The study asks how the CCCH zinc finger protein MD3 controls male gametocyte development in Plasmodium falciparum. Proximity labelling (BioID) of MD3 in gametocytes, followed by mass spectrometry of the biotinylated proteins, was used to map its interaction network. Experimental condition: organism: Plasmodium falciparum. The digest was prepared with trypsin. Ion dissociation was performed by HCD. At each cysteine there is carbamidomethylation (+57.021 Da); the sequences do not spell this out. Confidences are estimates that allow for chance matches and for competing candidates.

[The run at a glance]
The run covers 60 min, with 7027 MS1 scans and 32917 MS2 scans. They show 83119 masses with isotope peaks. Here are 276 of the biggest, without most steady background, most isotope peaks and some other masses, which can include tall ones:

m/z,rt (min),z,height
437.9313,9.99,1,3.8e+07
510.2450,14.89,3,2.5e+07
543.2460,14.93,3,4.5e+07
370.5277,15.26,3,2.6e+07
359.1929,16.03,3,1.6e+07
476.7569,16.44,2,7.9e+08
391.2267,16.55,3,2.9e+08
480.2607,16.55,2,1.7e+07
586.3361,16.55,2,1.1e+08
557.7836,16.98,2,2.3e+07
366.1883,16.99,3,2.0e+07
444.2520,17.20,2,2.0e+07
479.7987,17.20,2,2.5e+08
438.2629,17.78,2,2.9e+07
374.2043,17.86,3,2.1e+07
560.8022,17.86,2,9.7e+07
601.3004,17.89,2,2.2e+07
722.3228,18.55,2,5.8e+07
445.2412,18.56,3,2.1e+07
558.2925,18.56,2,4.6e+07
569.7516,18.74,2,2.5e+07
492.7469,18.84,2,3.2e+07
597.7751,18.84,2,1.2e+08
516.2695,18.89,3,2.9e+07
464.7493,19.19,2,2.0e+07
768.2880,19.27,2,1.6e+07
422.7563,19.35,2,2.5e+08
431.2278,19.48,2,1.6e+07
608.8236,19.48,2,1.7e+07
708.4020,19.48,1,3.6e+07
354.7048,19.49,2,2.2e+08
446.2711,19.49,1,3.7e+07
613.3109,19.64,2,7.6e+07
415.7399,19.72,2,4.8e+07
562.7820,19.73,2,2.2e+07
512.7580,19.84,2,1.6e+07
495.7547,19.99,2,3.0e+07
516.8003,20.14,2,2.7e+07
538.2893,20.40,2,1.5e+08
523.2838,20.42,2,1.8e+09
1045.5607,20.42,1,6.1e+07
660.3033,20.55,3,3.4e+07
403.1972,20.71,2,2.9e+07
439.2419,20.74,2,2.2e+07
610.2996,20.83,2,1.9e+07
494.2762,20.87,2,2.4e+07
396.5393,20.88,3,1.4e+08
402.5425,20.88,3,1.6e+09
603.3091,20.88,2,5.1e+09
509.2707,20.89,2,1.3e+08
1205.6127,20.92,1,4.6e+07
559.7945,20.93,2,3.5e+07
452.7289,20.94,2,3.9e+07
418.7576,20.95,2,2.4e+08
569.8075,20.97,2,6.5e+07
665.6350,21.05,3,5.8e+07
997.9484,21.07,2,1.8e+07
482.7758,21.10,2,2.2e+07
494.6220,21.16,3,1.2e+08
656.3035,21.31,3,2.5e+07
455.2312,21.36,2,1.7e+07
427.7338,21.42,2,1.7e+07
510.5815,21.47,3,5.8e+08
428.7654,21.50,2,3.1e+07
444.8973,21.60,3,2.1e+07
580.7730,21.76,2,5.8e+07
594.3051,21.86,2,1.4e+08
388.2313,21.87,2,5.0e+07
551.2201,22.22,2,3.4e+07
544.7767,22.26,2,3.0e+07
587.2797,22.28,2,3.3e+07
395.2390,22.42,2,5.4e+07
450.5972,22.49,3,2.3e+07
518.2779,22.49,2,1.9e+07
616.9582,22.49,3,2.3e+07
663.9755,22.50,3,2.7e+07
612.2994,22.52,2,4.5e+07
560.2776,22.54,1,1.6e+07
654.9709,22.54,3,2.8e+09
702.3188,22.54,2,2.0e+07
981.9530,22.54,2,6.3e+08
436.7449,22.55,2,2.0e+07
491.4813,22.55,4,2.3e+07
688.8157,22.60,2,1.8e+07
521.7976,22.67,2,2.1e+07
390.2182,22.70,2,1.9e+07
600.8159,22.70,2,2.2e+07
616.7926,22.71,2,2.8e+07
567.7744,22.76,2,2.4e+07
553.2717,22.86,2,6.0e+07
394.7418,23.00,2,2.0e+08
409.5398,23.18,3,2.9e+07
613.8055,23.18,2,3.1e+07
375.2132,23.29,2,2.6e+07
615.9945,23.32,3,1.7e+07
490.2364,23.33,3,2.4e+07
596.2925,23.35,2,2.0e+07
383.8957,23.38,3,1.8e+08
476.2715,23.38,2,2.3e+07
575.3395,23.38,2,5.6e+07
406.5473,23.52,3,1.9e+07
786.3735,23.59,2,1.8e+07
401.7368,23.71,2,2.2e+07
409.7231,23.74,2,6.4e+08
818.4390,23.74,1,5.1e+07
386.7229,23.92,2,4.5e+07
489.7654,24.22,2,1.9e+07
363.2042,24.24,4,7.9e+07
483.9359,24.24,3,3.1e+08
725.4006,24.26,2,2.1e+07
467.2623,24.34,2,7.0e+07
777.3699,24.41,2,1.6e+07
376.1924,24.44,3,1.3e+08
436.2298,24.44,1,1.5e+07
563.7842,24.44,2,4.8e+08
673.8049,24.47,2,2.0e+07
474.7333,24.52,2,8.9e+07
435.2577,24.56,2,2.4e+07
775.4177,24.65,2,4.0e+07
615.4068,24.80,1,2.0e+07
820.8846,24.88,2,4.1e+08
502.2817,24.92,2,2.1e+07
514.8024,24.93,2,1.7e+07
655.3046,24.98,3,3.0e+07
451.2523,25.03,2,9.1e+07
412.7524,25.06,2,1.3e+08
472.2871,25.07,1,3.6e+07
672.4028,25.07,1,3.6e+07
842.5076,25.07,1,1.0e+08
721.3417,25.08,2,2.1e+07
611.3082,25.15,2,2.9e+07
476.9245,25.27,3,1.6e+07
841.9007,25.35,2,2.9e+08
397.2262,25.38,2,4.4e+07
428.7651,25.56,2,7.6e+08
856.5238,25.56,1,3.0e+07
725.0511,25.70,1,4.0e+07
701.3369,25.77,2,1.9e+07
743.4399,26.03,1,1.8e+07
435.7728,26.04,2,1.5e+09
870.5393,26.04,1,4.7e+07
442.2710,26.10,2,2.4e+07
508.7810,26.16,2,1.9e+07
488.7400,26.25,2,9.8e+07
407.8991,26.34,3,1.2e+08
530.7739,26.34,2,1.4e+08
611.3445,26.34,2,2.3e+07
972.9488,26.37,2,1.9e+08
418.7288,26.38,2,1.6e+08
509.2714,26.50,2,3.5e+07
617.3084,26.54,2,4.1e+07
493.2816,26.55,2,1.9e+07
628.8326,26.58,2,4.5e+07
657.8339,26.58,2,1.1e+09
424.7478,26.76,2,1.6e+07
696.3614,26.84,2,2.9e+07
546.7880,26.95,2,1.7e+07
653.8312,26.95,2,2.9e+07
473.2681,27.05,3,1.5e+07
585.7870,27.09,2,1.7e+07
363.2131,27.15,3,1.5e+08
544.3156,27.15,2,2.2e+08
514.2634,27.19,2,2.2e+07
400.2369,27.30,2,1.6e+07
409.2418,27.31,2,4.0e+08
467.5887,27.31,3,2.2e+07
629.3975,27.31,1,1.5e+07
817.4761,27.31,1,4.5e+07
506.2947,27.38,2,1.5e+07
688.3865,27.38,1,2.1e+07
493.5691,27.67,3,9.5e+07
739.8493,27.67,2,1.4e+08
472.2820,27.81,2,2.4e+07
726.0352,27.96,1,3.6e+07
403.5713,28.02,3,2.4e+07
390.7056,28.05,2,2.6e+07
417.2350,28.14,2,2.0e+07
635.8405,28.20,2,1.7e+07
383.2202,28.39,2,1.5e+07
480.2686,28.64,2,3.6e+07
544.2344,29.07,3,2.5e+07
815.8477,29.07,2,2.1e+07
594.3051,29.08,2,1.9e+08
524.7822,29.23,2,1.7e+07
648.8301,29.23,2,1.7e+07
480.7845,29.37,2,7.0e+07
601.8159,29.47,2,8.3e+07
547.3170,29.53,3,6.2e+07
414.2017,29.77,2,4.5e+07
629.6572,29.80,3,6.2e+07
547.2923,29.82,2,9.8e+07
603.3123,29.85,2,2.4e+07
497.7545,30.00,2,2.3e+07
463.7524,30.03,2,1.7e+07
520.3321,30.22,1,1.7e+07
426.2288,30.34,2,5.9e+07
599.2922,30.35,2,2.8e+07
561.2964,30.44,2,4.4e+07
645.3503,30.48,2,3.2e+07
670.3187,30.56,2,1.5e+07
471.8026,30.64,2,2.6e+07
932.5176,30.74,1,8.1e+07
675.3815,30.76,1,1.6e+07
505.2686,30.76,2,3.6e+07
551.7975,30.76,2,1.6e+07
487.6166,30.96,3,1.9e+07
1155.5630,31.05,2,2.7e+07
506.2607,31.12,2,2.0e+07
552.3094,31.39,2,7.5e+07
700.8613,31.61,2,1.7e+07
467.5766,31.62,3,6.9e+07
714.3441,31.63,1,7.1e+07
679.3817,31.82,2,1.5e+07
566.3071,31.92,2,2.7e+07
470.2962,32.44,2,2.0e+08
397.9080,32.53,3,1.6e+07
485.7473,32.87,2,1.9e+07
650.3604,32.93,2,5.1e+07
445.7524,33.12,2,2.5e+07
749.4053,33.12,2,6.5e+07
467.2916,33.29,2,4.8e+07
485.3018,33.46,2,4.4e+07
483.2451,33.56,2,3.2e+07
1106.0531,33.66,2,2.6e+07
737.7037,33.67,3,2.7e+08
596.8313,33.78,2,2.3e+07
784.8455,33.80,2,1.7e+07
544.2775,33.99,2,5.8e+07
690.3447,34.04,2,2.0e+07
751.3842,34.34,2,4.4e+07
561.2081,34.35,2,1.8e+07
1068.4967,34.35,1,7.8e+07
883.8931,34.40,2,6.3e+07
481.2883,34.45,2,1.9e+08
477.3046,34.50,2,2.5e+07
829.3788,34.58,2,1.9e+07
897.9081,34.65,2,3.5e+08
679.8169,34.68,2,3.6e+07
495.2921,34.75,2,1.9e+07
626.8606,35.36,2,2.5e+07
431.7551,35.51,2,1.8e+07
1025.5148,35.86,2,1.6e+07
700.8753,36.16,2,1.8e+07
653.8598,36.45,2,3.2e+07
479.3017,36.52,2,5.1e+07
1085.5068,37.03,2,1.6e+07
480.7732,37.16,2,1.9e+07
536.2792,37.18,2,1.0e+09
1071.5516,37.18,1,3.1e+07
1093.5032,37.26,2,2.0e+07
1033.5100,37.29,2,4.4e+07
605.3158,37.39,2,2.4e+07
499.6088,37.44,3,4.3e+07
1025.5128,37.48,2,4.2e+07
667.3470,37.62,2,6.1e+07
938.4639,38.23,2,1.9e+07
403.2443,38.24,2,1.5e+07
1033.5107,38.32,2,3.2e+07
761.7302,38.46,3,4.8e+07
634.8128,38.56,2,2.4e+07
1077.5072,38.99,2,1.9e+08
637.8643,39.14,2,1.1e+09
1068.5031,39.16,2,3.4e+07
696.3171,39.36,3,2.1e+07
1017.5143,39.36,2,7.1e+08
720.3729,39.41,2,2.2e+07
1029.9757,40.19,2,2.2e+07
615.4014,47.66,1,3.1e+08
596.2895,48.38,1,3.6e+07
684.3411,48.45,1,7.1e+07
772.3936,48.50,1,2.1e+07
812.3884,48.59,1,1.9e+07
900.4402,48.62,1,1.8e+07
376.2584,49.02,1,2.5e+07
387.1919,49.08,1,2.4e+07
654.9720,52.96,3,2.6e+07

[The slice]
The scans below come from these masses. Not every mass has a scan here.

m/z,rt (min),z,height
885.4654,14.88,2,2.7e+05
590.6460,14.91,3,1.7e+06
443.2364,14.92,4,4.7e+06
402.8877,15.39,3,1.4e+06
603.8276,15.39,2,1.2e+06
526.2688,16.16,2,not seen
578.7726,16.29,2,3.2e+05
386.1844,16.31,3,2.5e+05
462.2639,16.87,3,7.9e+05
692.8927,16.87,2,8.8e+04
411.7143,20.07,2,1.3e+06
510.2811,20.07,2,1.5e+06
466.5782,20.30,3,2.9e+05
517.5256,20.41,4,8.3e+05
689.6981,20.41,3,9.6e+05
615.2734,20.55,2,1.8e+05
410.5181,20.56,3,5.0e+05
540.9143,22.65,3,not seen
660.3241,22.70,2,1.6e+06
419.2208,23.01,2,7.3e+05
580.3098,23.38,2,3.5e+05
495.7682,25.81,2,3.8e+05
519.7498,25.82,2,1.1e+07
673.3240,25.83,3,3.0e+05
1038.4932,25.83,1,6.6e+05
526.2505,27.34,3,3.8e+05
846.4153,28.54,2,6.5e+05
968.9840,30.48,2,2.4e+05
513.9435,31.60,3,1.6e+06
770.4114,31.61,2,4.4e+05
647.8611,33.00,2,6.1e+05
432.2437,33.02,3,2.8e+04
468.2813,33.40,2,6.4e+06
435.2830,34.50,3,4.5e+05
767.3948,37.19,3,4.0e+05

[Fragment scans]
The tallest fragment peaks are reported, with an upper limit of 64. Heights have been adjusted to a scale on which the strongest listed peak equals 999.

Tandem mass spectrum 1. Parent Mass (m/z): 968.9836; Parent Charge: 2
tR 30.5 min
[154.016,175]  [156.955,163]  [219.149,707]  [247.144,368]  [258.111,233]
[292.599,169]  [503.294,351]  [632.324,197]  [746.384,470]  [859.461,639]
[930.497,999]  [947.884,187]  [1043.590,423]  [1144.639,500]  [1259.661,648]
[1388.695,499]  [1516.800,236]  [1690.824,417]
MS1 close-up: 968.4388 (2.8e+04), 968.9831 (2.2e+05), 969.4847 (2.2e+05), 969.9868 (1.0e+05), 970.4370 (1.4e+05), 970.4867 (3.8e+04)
Peaks accounted for: a2 219.149; b2 247.144; internal-QE 258.111; y4 503.294; y5 632.324; y6 746.384; y7 859.461; y8 930.497; y9 1043.590; y10 1144.639; y11 1259.661; y12 1388.695; y15 1690.824
Match: FVSSQEDTLALNEVQTR
Reliability: very strong

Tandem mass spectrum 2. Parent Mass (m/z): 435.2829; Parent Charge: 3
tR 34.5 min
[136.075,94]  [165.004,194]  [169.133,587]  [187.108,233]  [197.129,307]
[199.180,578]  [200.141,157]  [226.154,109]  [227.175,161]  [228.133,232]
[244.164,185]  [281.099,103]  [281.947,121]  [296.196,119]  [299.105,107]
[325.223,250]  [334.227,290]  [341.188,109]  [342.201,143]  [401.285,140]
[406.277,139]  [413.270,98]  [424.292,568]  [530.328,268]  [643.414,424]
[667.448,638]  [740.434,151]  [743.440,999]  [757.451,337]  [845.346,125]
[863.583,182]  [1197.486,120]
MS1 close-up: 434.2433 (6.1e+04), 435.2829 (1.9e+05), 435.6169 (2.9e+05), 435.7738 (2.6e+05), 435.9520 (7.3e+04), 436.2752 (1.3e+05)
Peaks accounted for: a2 199.180; y2-18 226.154; b2 227.175; y2 244.164; internal-VPV 296.196; y3-18 325.223; y6^2+ 334.227; b3 342.201; internal-VPVK 424.292; y10-18^2+ 530.328; y6 667.448
Match: IIDVPVPVKVPK
Reliability: strong

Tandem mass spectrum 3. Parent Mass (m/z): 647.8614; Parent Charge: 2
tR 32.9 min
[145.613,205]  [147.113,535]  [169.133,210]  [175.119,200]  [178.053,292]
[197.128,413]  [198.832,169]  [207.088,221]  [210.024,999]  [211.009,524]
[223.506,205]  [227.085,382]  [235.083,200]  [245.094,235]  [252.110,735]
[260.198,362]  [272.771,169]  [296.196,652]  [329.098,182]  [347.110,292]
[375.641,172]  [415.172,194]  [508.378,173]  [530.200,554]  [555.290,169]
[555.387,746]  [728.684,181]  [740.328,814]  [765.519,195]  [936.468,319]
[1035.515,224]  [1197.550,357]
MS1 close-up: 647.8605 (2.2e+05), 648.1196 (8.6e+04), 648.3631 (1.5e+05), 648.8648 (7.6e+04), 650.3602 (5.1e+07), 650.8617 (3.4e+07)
Peaks accounted for: y1 147.113; internal-PV-28 169.133; internal-PV 197.128; b2-17 235.083; b2 252.110; y2 260.198; internal-PVV 296.196; b3 415.172; b4 530.200; y5 555.387; b6 740.328; y7 765.519; b8 936.468; b9 1035.515
Match: HNYDPIPVVLK
Reliability: very strong

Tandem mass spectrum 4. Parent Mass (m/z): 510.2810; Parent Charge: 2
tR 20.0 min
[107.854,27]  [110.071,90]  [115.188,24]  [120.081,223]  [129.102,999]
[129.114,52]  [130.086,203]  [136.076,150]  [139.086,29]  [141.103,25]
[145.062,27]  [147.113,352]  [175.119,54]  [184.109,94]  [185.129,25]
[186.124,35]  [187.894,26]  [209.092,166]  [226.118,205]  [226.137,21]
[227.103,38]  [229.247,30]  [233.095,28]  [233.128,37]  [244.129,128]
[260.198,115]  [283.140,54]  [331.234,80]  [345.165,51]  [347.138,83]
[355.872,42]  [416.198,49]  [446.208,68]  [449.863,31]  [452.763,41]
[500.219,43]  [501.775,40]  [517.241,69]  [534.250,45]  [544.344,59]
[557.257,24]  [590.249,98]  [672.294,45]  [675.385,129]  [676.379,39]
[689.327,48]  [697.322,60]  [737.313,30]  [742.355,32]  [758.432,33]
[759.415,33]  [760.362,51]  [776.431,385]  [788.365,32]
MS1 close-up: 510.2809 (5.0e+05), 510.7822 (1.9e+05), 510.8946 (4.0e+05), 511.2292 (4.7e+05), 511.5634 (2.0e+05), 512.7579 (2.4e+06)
Peaks accounted for: y1-18 129.102; y1-17 130.086; y1 147.113; internal-AI 185.129; b2-18 226.118; b2-17 227.103; internal-TM 233.095; b2 244.129; y2 260.198; y3 331.234; b6^2+ 345.165; internal-TMN 347.138; internal-MNVA 416.198; internal-TMNV 446.208; y8^2+ 452.763; y5 544.344; b6-17 672.294; y6 675.385; b6 689.327; b7-18 742.355; b7 760.362; y7 776.431
Match: DKTMNVAIK
Reliability: very strong

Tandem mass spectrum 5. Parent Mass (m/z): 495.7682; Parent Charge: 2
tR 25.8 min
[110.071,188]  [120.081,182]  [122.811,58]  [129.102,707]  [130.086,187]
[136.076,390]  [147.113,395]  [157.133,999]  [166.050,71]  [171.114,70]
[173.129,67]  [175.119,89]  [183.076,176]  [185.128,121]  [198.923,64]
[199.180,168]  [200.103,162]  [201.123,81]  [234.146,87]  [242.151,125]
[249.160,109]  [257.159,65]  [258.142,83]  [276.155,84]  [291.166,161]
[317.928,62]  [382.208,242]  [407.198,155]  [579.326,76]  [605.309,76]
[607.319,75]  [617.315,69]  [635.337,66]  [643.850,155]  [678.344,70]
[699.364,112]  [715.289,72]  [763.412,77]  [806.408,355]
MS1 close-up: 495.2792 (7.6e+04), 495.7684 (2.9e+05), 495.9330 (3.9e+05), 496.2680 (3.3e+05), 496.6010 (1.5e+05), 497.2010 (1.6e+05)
Peaks accounted for: y1-18 129.102; y1-17 130.086; y1 147.113; a2 157.133; internal-IG 171.114; internal-SI-28 173.129; b2 185.128; internal-GAA 200.103; internal-SI 201.123; b3 242.151; y2-18 258.142; y2 276.155; y3 407.198; y5 607.319; y6 678.344; y8 806.408
Match: AIGAASIMEK
Reliability: very strong

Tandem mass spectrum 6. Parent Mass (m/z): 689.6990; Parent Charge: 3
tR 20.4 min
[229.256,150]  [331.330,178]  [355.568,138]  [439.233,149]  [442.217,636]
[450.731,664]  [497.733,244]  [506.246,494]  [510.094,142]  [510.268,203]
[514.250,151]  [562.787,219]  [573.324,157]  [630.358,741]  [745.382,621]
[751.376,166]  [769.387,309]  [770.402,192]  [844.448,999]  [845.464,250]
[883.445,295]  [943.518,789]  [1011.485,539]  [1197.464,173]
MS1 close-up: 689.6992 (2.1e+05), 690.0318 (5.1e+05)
Peaks accounted for: b4 439.233; b9^2+ 442.217; b10-17^2+ 497.733; b10^2+ 506.246; b5 510.268; b11^2+ 562.787; y7 630.358; y8 745.382; b8-18 751.376; b8 769.387; y16-18^2+ 770.402; y9 844.448; y10 943.518; b10 1011.485
Match: TTVHASTANQLVVDGPSKGGK
Reliability: strong

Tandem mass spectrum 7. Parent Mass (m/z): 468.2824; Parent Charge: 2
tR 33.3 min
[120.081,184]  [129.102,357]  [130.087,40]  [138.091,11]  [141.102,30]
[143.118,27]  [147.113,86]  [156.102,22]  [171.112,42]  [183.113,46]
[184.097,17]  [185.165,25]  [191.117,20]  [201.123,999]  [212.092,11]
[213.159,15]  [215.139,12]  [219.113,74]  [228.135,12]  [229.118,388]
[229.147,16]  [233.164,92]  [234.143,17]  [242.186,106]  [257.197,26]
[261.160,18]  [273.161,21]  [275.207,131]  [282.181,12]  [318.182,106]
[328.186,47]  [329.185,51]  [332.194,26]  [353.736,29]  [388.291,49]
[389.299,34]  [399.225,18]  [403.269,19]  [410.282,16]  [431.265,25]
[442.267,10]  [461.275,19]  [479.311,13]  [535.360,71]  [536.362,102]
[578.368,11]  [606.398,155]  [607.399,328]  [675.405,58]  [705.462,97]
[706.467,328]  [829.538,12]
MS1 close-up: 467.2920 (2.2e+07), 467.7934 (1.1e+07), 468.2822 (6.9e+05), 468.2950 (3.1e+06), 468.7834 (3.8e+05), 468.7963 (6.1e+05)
Peaks accounted for: nothing assigned
Match: unassigned
Part of the spectrum fits: DLVAFLKK, 2+, precursor 467.29. Ions: y1 147.113; b2 229.118; y2 275.207; b3 328.186; y3 388.291; b4 399.225; y4 535.360; y5 606.398; y6 705.462

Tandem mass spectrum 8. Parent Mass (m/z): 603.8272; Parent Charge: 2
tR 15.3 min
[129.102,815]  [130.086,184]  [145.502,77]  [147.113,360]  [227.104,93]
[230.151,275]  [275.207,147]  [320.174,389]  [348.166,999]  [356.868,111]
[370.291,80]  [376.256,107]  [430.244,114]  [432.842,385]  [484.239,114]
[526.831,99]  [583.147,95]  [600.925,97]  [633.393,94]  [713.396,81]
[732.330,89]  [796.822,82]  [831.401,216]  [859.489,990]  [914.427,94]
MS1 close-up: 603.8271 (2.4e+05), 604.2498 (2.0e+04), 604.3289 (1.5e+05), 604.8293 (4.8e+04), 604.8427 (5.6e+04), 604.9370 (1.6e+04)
Peaks accounted for: y1-18 129.102; y1-17 130.086; y1 147.113; internal-PE 227.104; internal-TK 230.151; y2 275.207; a3 320.174; b3 348.166; y3 376.256; y8^2+ 430.244; internal-PETGV 484.239; y6 633.393; b7 732.330; b8 831.401; y8 859.489; b9-18 914.427
Match: (pyro)-QVHPETGVTKK
Reliability: very strong

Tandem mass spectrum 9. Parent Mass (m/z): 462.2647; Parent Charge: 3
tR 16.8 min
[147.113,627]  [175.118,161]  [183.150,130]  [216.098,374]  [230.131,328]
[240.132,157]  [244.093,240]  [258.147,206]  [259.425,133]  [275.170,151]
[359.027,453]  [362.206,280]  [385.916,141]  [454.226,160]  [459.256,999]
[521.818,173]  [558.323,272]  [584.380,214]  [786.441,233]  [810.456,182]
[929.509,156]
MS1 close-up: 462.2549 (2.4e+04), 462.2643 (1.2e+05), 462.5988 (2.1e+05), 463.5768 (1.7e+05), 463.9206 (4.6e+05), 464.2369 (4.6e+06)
Peaks accounted for: y1 147.113; a2 216.098; y4^2+ 230.131; b2 244.093; y2-17 258.147; y2 275.170; y3 362.206; b4-17 454.226; y4 459.256; y9^2+ 521.818; y5 558.323; y7 786.441
Match: NEVKKLDVPSQK
Reliability: very strong

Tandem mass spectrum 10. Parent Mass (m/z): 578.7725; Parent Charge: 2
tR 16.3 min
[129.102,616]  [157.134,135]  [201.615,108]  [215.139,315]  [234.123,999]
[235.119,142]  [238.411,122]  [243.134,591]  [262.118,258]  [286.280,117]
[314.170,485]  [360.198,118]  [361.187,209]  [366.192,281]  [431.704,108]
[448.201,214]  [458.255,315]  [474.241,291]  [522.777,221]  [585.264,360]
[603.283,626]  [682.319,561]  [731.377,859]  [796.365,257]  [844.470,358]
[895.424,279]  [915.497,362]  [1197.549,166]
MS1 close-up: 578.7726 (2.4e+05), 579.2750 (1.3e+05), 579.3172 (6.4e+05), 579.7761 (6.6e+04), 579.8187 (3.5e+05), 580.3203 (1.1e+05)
Peaks accounted for: y1-18 129.102; a2 234.123; b2 262.118; b3 361.187; y4 448.201; y5 585.264; y6 682.319; y7 796.365; b8 895.424
Match: NFVNPHEGDK
Reliability: very strong
Likely interfering peptide: LEALKENGGAR, 2+, precursor 579.32. Ions: b2 243.134; b3 314.170; y4 360.198; y5 474.241; y6 603.283; y7 731.377; y8 844.470; y9 915.497

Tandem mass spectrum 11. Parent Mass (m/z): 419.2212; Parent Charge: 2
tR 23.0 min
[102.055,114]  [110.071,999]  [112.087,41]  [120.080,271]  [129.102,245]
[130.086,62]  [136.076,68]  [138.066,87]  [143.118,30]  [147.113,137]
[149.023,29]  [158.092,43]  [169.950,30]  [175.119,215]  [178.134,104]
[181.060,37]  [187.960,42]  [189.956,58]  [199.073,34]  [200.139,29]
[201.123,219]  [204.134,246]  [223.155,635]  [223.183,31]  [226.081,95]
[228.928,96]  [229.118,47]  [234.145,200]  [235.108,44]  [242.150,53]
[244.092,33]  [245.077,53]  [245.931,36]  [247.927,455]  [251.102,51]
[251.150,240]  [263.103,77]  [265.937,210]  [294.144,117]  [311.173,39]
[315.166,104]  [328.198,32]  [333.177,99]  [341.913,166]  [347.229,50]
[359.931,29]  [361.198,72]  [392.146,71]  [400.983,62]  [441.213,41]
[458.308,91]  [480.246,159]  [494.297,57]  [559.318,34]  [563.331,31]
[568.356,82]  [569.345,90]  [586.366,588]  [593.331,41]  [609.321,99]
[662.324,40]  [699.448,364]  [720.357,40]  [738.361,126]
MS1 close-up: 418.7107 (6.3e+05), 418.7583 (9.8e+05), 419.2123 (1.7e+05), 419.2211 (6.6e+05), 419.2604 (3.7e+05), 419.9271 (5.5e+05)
Peaks accounted for: imm(E) 102.055; imm(F) 120.080; y1-18 129.102; y1-17 130.086; y1 147.113; a2 201.123; b2 229.118; y2 234.145; y3 347.229; y4 494.297; y5 609.321; y6-18 720.357; y6 738.361
Match: VEDFISK
Reliability: very strong
Likely interfering peptide: HLQLAVR, 2+, precursor 418.76. Ions: y1 175.119; b2 251.150; y4 458.308; b5 563.331; y5 586.366; y6 699.448

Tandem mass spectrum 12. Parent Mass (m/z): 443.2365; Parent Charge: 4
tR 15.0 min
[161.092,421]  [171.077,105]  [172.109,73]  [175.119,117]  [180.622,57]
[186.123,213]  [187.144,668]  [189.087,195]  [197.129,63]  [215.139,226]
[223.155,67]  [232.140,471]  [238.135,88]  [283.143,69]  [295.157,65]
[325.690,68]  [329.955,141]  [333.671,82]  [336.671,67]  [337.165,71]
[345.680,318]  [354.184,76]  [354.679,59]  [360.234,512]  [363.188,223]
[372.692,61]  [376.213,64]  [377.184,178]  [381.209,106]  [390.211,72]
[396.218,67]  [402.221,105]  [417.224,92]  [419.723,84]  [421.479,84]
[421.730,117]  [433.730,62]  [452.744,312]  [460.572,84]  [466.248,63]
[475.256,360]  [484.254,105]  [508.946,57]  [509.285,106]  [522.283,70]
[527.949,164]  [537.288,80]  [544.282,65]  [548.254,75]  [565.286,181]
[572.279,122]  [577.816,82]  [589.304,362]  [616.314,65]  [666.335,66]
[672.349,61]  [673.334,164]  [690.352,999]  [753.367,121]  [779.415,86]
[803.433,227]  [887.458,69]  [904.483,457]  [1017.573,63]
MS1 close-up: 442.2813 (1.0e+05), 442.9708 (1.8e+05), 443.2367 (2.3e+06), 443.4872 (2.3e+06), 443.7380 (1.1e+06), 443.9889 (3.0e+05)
Peaks accounted for: a2 161.092; b2-18 171.077; y3-17^2+ 172.109; y1 175.119; y3^2+ 180.622; internal-GK 186.123; internal-IT-28 187.144; b2 189.087; internal-IT-18 197.129; internal-IT 215.139; y2 232.140; y4^2+ 238.135; y5^2+ 295.157; y6-18^2+ 336.671; y6-17^2+ 337.165; y6^2+ 345.680; y3 360.234; b7^2+ 377.184; y14^4+ 396.218; y7^2+ 402.221; y15^4+ 421.479; y15^4+ iso1 421.730; b8^2+ 433.730; y8^2+ 452.744; y12^3+ 466.248; y4 475.256; b9^2+ 484.254; y13^3+ 508.946; y9^2+ 509.285; y14^3+ 527.949; y5-17 572.279; y10^2+ 577.816; y5 589.304; b6 616.314; y6-18 672.349; y6-17 673.334; y6 690.352; b7 753.367; y7 803.433; y8-17 887.458; y8 904.483; y9 1017.573
Match: STGKQNHITITNDKGR
Reliability: very strong

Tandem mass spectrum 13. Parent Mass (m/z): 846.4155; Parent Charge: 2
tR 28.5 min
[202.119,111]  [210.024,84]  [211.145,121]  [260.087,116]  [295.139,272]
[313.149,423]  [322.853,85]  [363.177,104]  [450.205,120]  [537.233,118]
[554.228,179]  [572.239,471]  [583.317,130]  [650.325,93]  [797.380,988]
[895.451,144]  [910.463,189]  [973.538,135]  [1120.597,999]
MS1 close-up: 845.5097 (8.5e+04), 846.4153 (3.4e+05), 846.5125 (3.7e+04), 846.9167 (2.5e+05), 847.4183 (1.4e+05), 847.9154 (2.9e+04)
Peaks accounted for: internal-PL 211.145; b3 260.087; internal-PSQ-18 295.139; internal-PSQ 313.149; internal-PQH 363.177; internal-PQHSSL 650.325; y7 797.380; b9 895.451; y8 910.463; y10 1120.597
Match: SGDPSQPLLPQHSSLE
Reliability: strong

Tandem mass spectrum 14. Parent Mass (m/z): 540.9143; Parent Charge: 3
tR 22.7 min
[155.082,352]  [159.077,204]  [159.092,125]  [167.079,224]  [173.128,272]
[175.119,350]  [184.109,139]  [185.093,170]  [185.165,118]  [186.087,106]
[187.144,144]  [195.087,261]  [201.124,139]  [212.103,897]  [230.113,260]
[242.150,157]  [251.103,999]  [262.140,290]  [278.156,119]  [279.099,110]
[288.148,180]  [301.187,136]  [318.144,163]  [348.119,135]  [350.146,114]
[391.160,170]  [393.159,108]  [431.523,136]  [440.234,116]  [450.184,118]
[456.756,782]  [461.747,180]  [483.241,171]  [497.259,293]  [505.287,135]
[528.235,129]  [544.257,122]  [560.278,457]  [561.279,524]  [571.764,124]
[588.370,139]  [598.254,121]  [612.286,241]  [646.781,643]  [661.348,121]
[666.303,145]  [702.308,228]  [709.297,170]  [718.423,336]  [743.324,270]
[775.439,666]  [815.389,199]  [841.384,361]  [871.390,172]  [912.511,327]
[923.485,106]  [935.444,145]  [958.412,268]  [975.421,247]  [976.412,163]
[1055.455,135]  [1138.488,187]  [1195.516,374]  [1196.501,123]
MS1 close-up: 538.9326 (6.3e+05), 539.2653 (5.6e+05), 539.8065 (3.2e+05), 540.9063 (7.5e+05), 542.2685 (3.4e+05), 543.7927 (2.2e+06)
Peaks accounted for: b2 159.077; b3-18 212.103; b3 230.113; y2 262.140; internal-PGY 318.144; y10^2+ 598.254; y11^2+ 646.781; y6 702.308; y7 815.389; y8 975.421; y9 1138.488; y10 1195.516
Match: GTAVPGYCLSTHDDK
Reliability: very strong

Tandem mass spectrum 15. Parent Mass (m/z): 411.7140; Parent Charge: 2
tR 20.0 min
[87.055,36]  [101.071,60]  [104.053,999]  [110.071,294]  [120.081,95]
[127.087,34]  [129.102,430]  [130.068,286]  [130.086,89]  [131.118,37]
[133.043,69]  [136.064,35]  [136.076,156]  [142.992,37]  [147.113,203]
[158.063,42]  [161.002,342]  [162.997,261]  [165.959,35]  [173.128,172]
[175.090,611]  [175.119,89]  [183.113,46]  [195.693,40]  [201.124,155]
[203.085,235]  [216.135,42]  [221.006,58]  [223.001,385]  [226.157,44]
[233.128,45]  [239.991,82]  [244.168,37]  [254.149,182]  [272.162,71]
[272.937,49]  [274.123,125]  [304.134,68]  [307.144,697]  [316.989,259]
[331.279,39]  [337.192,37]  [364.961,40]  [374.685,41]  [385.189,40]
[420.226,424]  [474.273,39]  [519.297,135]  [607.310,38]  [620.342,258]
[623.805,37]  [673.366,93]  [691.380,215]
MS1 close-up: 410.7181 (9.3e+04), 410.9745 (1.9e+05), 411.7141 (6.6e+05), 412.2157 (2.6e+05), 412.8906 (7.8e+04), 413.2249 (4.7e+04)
Peaks accounted for: imm(M) 104.053; y1-18 129.102; y1-17 130.086; imm(C(cam)) 133.043; y1 147.113; internal-TV-28 173.128; a2 175.090; internal-TV-18 183.113; internal-TV 201.124; b2 203.085; internal-ATV-18 254.149; internal-ATV 272.162; internal-IC 274.123; b3 304.134; y2 307.144; y6-18^2+ 337.192; b4-18 385.189; y3 420.226; y4 519.297; y5 620.342; y6-18 673.366; y6 691.380
Match: MATVICK
Reliability: very strong

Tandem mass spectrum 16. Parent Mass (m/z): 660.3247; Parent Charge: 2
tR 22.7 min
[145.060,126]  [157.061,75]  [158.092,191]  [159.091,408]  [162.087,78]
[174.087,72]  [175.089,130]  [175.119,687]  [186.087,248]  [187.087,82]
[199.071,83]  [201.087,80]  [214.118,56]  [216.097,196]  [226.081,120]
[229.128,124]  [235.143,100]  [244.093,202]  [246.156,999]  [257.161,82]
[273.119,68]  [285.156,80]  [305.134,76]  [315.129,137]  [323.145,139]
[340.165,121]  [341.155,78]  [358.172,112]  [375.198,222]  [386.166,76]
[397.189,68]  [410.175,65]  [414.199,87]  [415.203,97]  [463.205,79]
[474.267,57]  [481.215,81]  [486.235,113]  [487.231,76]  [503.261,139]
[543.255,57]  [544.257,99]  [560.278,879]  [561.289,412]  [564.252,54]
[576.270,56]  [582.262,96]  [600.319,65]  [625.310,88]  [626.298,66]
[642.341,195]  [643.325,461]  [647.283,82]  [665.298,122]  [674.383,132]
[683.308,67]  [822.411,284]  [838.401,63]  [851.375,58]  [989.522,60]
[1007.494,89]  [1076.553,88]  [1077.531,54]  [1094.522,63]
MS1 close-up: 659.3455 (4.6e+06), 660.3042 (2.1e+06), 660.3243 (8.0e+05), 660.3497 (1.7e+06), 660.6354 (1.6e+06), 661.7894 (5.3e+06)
Peaks accounted for: a2 216.097; b2-18 226.081; b2 244.093; y3-17 358.172; y3 375.198; y4 474.267; y6 674.383; y9 989.522; y10 1076.553
Match: NESSDIISVNNK
Reliability: very strong

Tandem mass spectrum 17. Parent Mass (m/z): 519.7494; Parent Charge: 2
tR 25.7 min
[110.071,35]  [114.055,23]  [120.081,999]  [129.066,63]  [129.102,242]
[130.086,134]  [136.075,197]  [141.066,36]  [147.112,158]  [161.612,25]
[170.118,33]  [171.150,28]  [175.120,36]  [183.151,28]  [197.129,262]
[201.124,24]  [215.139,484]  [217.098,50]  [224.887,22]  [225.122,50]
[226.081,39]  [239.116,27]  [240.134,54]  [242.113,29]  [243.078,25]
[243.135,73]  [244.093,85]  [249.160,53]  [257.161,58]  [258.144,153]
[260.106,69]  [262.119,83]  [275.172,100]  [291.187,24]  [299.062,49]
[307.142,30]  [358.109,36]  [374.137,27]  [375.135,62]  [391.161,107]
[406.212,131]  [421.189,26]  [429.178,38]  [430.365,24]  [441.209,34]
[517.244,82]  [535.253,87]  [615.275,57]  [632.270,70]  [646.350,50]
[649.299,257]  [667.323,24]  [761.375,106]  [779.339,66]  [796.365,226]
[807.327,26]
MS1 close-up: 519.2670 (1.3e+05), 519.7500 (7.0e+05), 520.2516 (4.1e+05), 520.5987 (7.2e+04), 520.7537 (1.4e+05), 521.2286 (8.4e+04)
Peaks accounted for: imm(F) 120.081; y1-18 129.102; y1-17 130.086; y1 147.112; a2 215.139; b2-18 225.122; internal-NE-18 226.081; b2 243.135; internal-NE 244.093; y2-18 257.161; y2-17 258.144; internal-MQ 260.106; internal-FN 262.119; y2 275.172; internal-NEM 375.135; internal-FNE 391.161; y3 406.212; y4-18 517.244; y4 535.253; b5-18 615.275; y5-17 632.270; y5 649.299; y6-17 779.339; y6 796.365
Match: ELFNEMQK
Reliability: very strong

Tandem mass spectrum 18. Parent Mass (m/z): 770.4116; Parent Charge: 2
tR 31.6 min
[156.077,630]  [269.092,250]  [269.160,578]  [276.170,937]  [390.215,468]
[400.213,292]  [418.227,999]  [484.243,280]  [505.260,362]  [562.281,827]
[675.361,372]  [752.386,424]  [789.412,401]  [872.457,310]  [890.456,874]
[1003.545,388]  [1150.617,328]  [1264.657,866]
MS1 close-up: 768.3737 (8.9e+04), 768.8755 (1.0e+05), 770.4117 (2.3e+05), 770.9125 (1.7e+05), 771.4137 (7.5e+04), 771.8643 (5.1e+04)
Peaks accounted for: b2 276.170; b3 390.215; y4-18 400.213; y4 418.227; y5 505.260; y6 562.281; y7 675.361; y8 789.412; y9-18 872.457; y9 890.456; y10 1003.545; y11 1150.617; y12 1264.657
Match: FKNFLTNIGSPSSK
Reliability: very strong

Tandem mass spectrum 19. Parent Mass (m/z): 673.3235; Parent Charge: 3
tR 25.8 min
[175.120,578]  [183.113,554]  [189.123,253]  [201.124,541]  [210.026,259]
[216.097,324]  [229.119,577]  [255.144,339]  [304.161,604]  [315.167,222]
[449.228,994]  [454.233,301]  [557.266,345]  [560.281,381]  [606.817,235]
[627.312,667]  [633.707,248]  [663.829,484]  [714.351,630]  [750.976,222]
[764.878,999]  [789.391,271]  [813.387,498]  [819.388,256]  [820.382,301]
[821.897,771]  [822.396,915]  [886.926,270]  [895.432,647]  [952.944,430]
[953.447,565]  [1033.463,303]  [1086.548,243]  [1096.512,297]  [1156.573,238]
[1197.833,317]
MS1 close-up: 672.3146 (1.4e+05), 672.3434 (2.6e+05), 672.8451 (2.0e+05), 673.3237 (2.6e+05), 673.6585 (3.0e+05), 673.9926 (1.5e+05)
Peaks accounted for: y1 175.120; a2 201.124; internal-NT 216.097; b2 229.119; y2 304.161; internal-TNV 315.167; y7^2+ 449.228; y9^2+ 557.266; y5 627.312; y11^2+ 663.829; y12^2+ 714.351; y13^2+ 764.878; y14-17^2+ 813.387; y14^2+ 821.897; y14^2+ iso1 822.396; y15-17^2+ 886.926; y15^2+ 895.432; y16^2+ 952.944; y16^2+ iso1 953.447; y9-17 1096.512
Match: LDFNTTNVTDNRPPEER
Reliability: very strong

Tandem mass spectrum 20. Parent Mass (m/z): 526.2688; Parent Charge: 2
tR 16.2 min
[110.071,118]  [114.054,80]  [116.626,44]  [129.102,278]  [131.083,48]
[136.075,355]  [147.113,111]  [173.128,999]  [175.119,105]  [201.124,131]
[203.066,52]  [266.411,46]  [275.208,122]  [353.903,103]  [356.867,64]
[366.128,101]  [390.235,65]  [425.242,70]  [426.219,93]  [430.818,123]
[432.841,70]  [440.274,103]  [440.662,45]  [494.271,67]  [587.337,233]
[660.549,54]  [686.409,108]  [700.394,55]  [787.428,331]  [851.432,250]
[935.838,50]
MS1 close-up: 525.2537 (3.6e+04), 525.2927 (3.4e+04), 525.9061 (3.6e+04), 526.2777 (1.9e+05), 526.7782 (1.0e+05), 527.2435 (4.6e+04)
Peaks accounted for: imm(H) 110.071; imm(Y) 136.075; y1 175.119; b2 203.066; b3 366.128; y6^2+ 425.242; y3 440.274; y4 587.337; y5 686.409
Match: SDYVFHKR
Reliability: very strong

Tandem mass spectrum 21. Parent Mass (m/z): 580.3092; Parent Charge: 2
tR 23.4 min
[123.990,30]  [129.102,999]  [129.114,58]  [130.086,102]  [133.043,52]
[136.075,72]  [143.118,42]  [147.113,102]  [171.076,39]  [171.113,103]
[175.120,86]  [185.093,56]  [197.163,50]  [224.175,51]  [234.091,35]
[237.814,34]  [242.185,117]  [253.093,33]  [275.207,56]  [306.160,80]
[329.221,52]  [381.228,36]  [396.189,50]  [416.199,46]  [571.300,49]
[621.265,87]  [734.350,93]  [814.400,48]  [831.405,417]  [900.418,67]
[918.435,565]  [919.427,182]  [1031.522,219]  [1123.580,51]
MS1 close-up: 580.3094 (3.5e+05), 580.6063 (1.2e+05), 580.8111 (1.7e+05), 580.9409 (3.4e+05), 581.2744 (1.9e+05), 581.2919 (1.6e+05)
Peaks accounted for: imm(R) 129.114; internal-LG-28 143.118; internal-LG 171.113; y1 175.120; internal-SP 185.093; b2-18 224.175; b2 242.185; y2 306.160; b3 329.221; y7^2+ 416.199; p-18^2+ 571.300; y5 621.265; y6 734.350; y7 831.405; y8-18 900.418; y8 918.435; y9 1031.522
Match: KLSPLGEEMR
Reliability: very strong

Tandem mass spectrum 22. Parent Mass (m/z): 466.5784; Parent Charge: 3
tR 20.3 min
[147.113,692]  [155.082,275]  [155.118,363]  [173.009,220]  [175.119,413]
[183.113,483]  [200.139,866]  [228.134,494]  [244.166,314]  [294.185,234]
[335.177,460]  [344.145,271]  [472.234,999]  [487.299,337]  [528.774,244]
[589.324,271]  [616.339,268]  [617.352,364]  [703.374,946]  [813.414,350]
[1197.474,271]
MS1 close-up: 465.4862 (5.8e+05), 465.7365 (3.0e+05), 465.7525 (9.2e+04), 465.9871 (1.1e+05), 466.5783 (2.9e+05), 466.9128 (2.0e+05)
Peaks accounted for: y1 147.113; y3 335.177; internal-DDL 344.145; b4 472.234; b7 813.414
Match: IKDDLNNIHGMK
Reliability: strong

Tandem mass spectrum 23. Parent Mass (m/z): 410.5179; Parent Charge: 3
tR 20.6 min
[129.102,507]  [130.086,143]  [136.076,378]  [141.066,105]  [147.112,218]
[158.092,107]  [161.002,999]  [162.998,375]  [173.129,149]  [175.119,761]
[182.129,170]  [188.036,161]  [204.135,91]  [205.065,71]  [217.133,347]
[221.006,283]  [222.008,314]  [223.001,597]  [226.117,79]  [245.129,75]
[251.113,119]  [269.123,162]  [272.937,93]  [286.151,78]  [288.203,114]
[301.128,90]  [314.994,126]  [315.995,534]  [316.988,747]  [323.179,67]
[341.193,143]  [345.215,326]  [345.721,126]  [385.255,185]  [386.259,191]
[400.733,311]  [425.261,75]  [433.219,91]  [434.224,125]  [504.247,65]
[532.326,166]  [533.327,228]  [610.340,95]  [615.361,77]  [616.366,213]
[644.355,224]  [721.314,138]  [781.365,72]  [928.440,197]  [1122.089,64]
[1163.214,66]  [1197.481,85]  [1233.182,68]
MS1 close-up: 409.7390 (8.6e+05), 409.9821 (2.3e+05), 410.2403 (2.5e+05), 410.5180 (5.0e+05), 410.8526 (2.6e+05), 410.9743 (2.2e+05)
Peaks accounted for: y1-18 129.102; y1-17 130.086; imm(Y) 136.076; b2-64 141.066; y1 147.112; y2 204.135; b2 205.065; y3 341.193; y4 504.247; y6 781.365; y7 928.440
Match: GM(ox)PFNYYHGK
Reliability: strong

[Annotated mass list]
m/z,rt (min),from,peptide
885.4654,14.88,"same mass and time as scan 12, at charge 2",STGKQNHITITNDKGR
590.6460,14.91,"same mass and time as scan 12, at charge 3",STGKQNHITITNDKGR
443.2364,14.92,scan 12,STGKQNHITITNDKGR
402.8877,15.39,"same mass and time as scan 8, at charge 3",(pyro)-QVHPETGVTKK
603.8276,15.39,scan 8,(pyro)-QVHPETGVTKK
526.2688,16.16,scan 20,SDYVFHKR
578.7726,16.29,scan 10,NFVNPHEGDK
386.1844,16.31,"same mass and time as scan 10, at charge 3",NFVNPHEGDK
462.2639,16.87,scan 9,NEVKKLDVPSQK
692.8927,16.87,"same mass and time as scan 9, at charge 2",NEVKKLDVPSQK
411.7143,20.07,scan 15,MATVICK
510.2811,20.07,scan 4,DKTMNVAIK
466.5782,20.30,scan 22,IKDDLNNIHGMK
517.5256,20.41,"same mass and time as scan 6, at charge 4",TTVHASTANQLVVDGPSKGGK
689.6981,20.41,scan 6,TTVHASTANQLVVDGPSKGGK
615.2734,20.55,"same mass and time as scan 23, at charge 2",GM(ox)PFNYYHGK
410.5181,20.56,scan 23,GM(ox)PFNYYHGK
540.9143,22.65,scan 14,GTAVPGYCLSTHDDK
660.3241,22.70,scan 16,NESSDIISVNNK
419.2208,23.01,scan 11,VEDFISK
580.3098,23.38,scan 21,KLSPLGEEMR
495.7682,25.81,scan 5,AIGAASIMEK
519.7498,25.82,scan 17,ELFNEMQK
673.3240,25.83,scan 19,LDFNTTNVTDNRPPEER
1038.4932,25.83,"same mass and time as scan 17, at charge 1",ELFNEMQK
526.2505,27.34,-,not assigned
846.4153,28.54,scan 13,SGDPSQPLLPQHSSLE
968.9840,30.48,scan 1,FVSSQEDTLALNEVQTR
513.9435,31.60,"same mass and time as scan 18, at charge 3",FKNFLTNIGSPSSK
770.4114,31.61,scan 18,FKNFLTNIGSPSSK
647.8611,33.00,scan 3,HNYDPIPVVLK
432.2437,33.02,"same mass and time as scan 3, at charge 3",HNYDPIPVVLK
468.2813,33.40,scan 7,not assigned
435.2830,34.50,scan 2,IIDVPVPVKVPK
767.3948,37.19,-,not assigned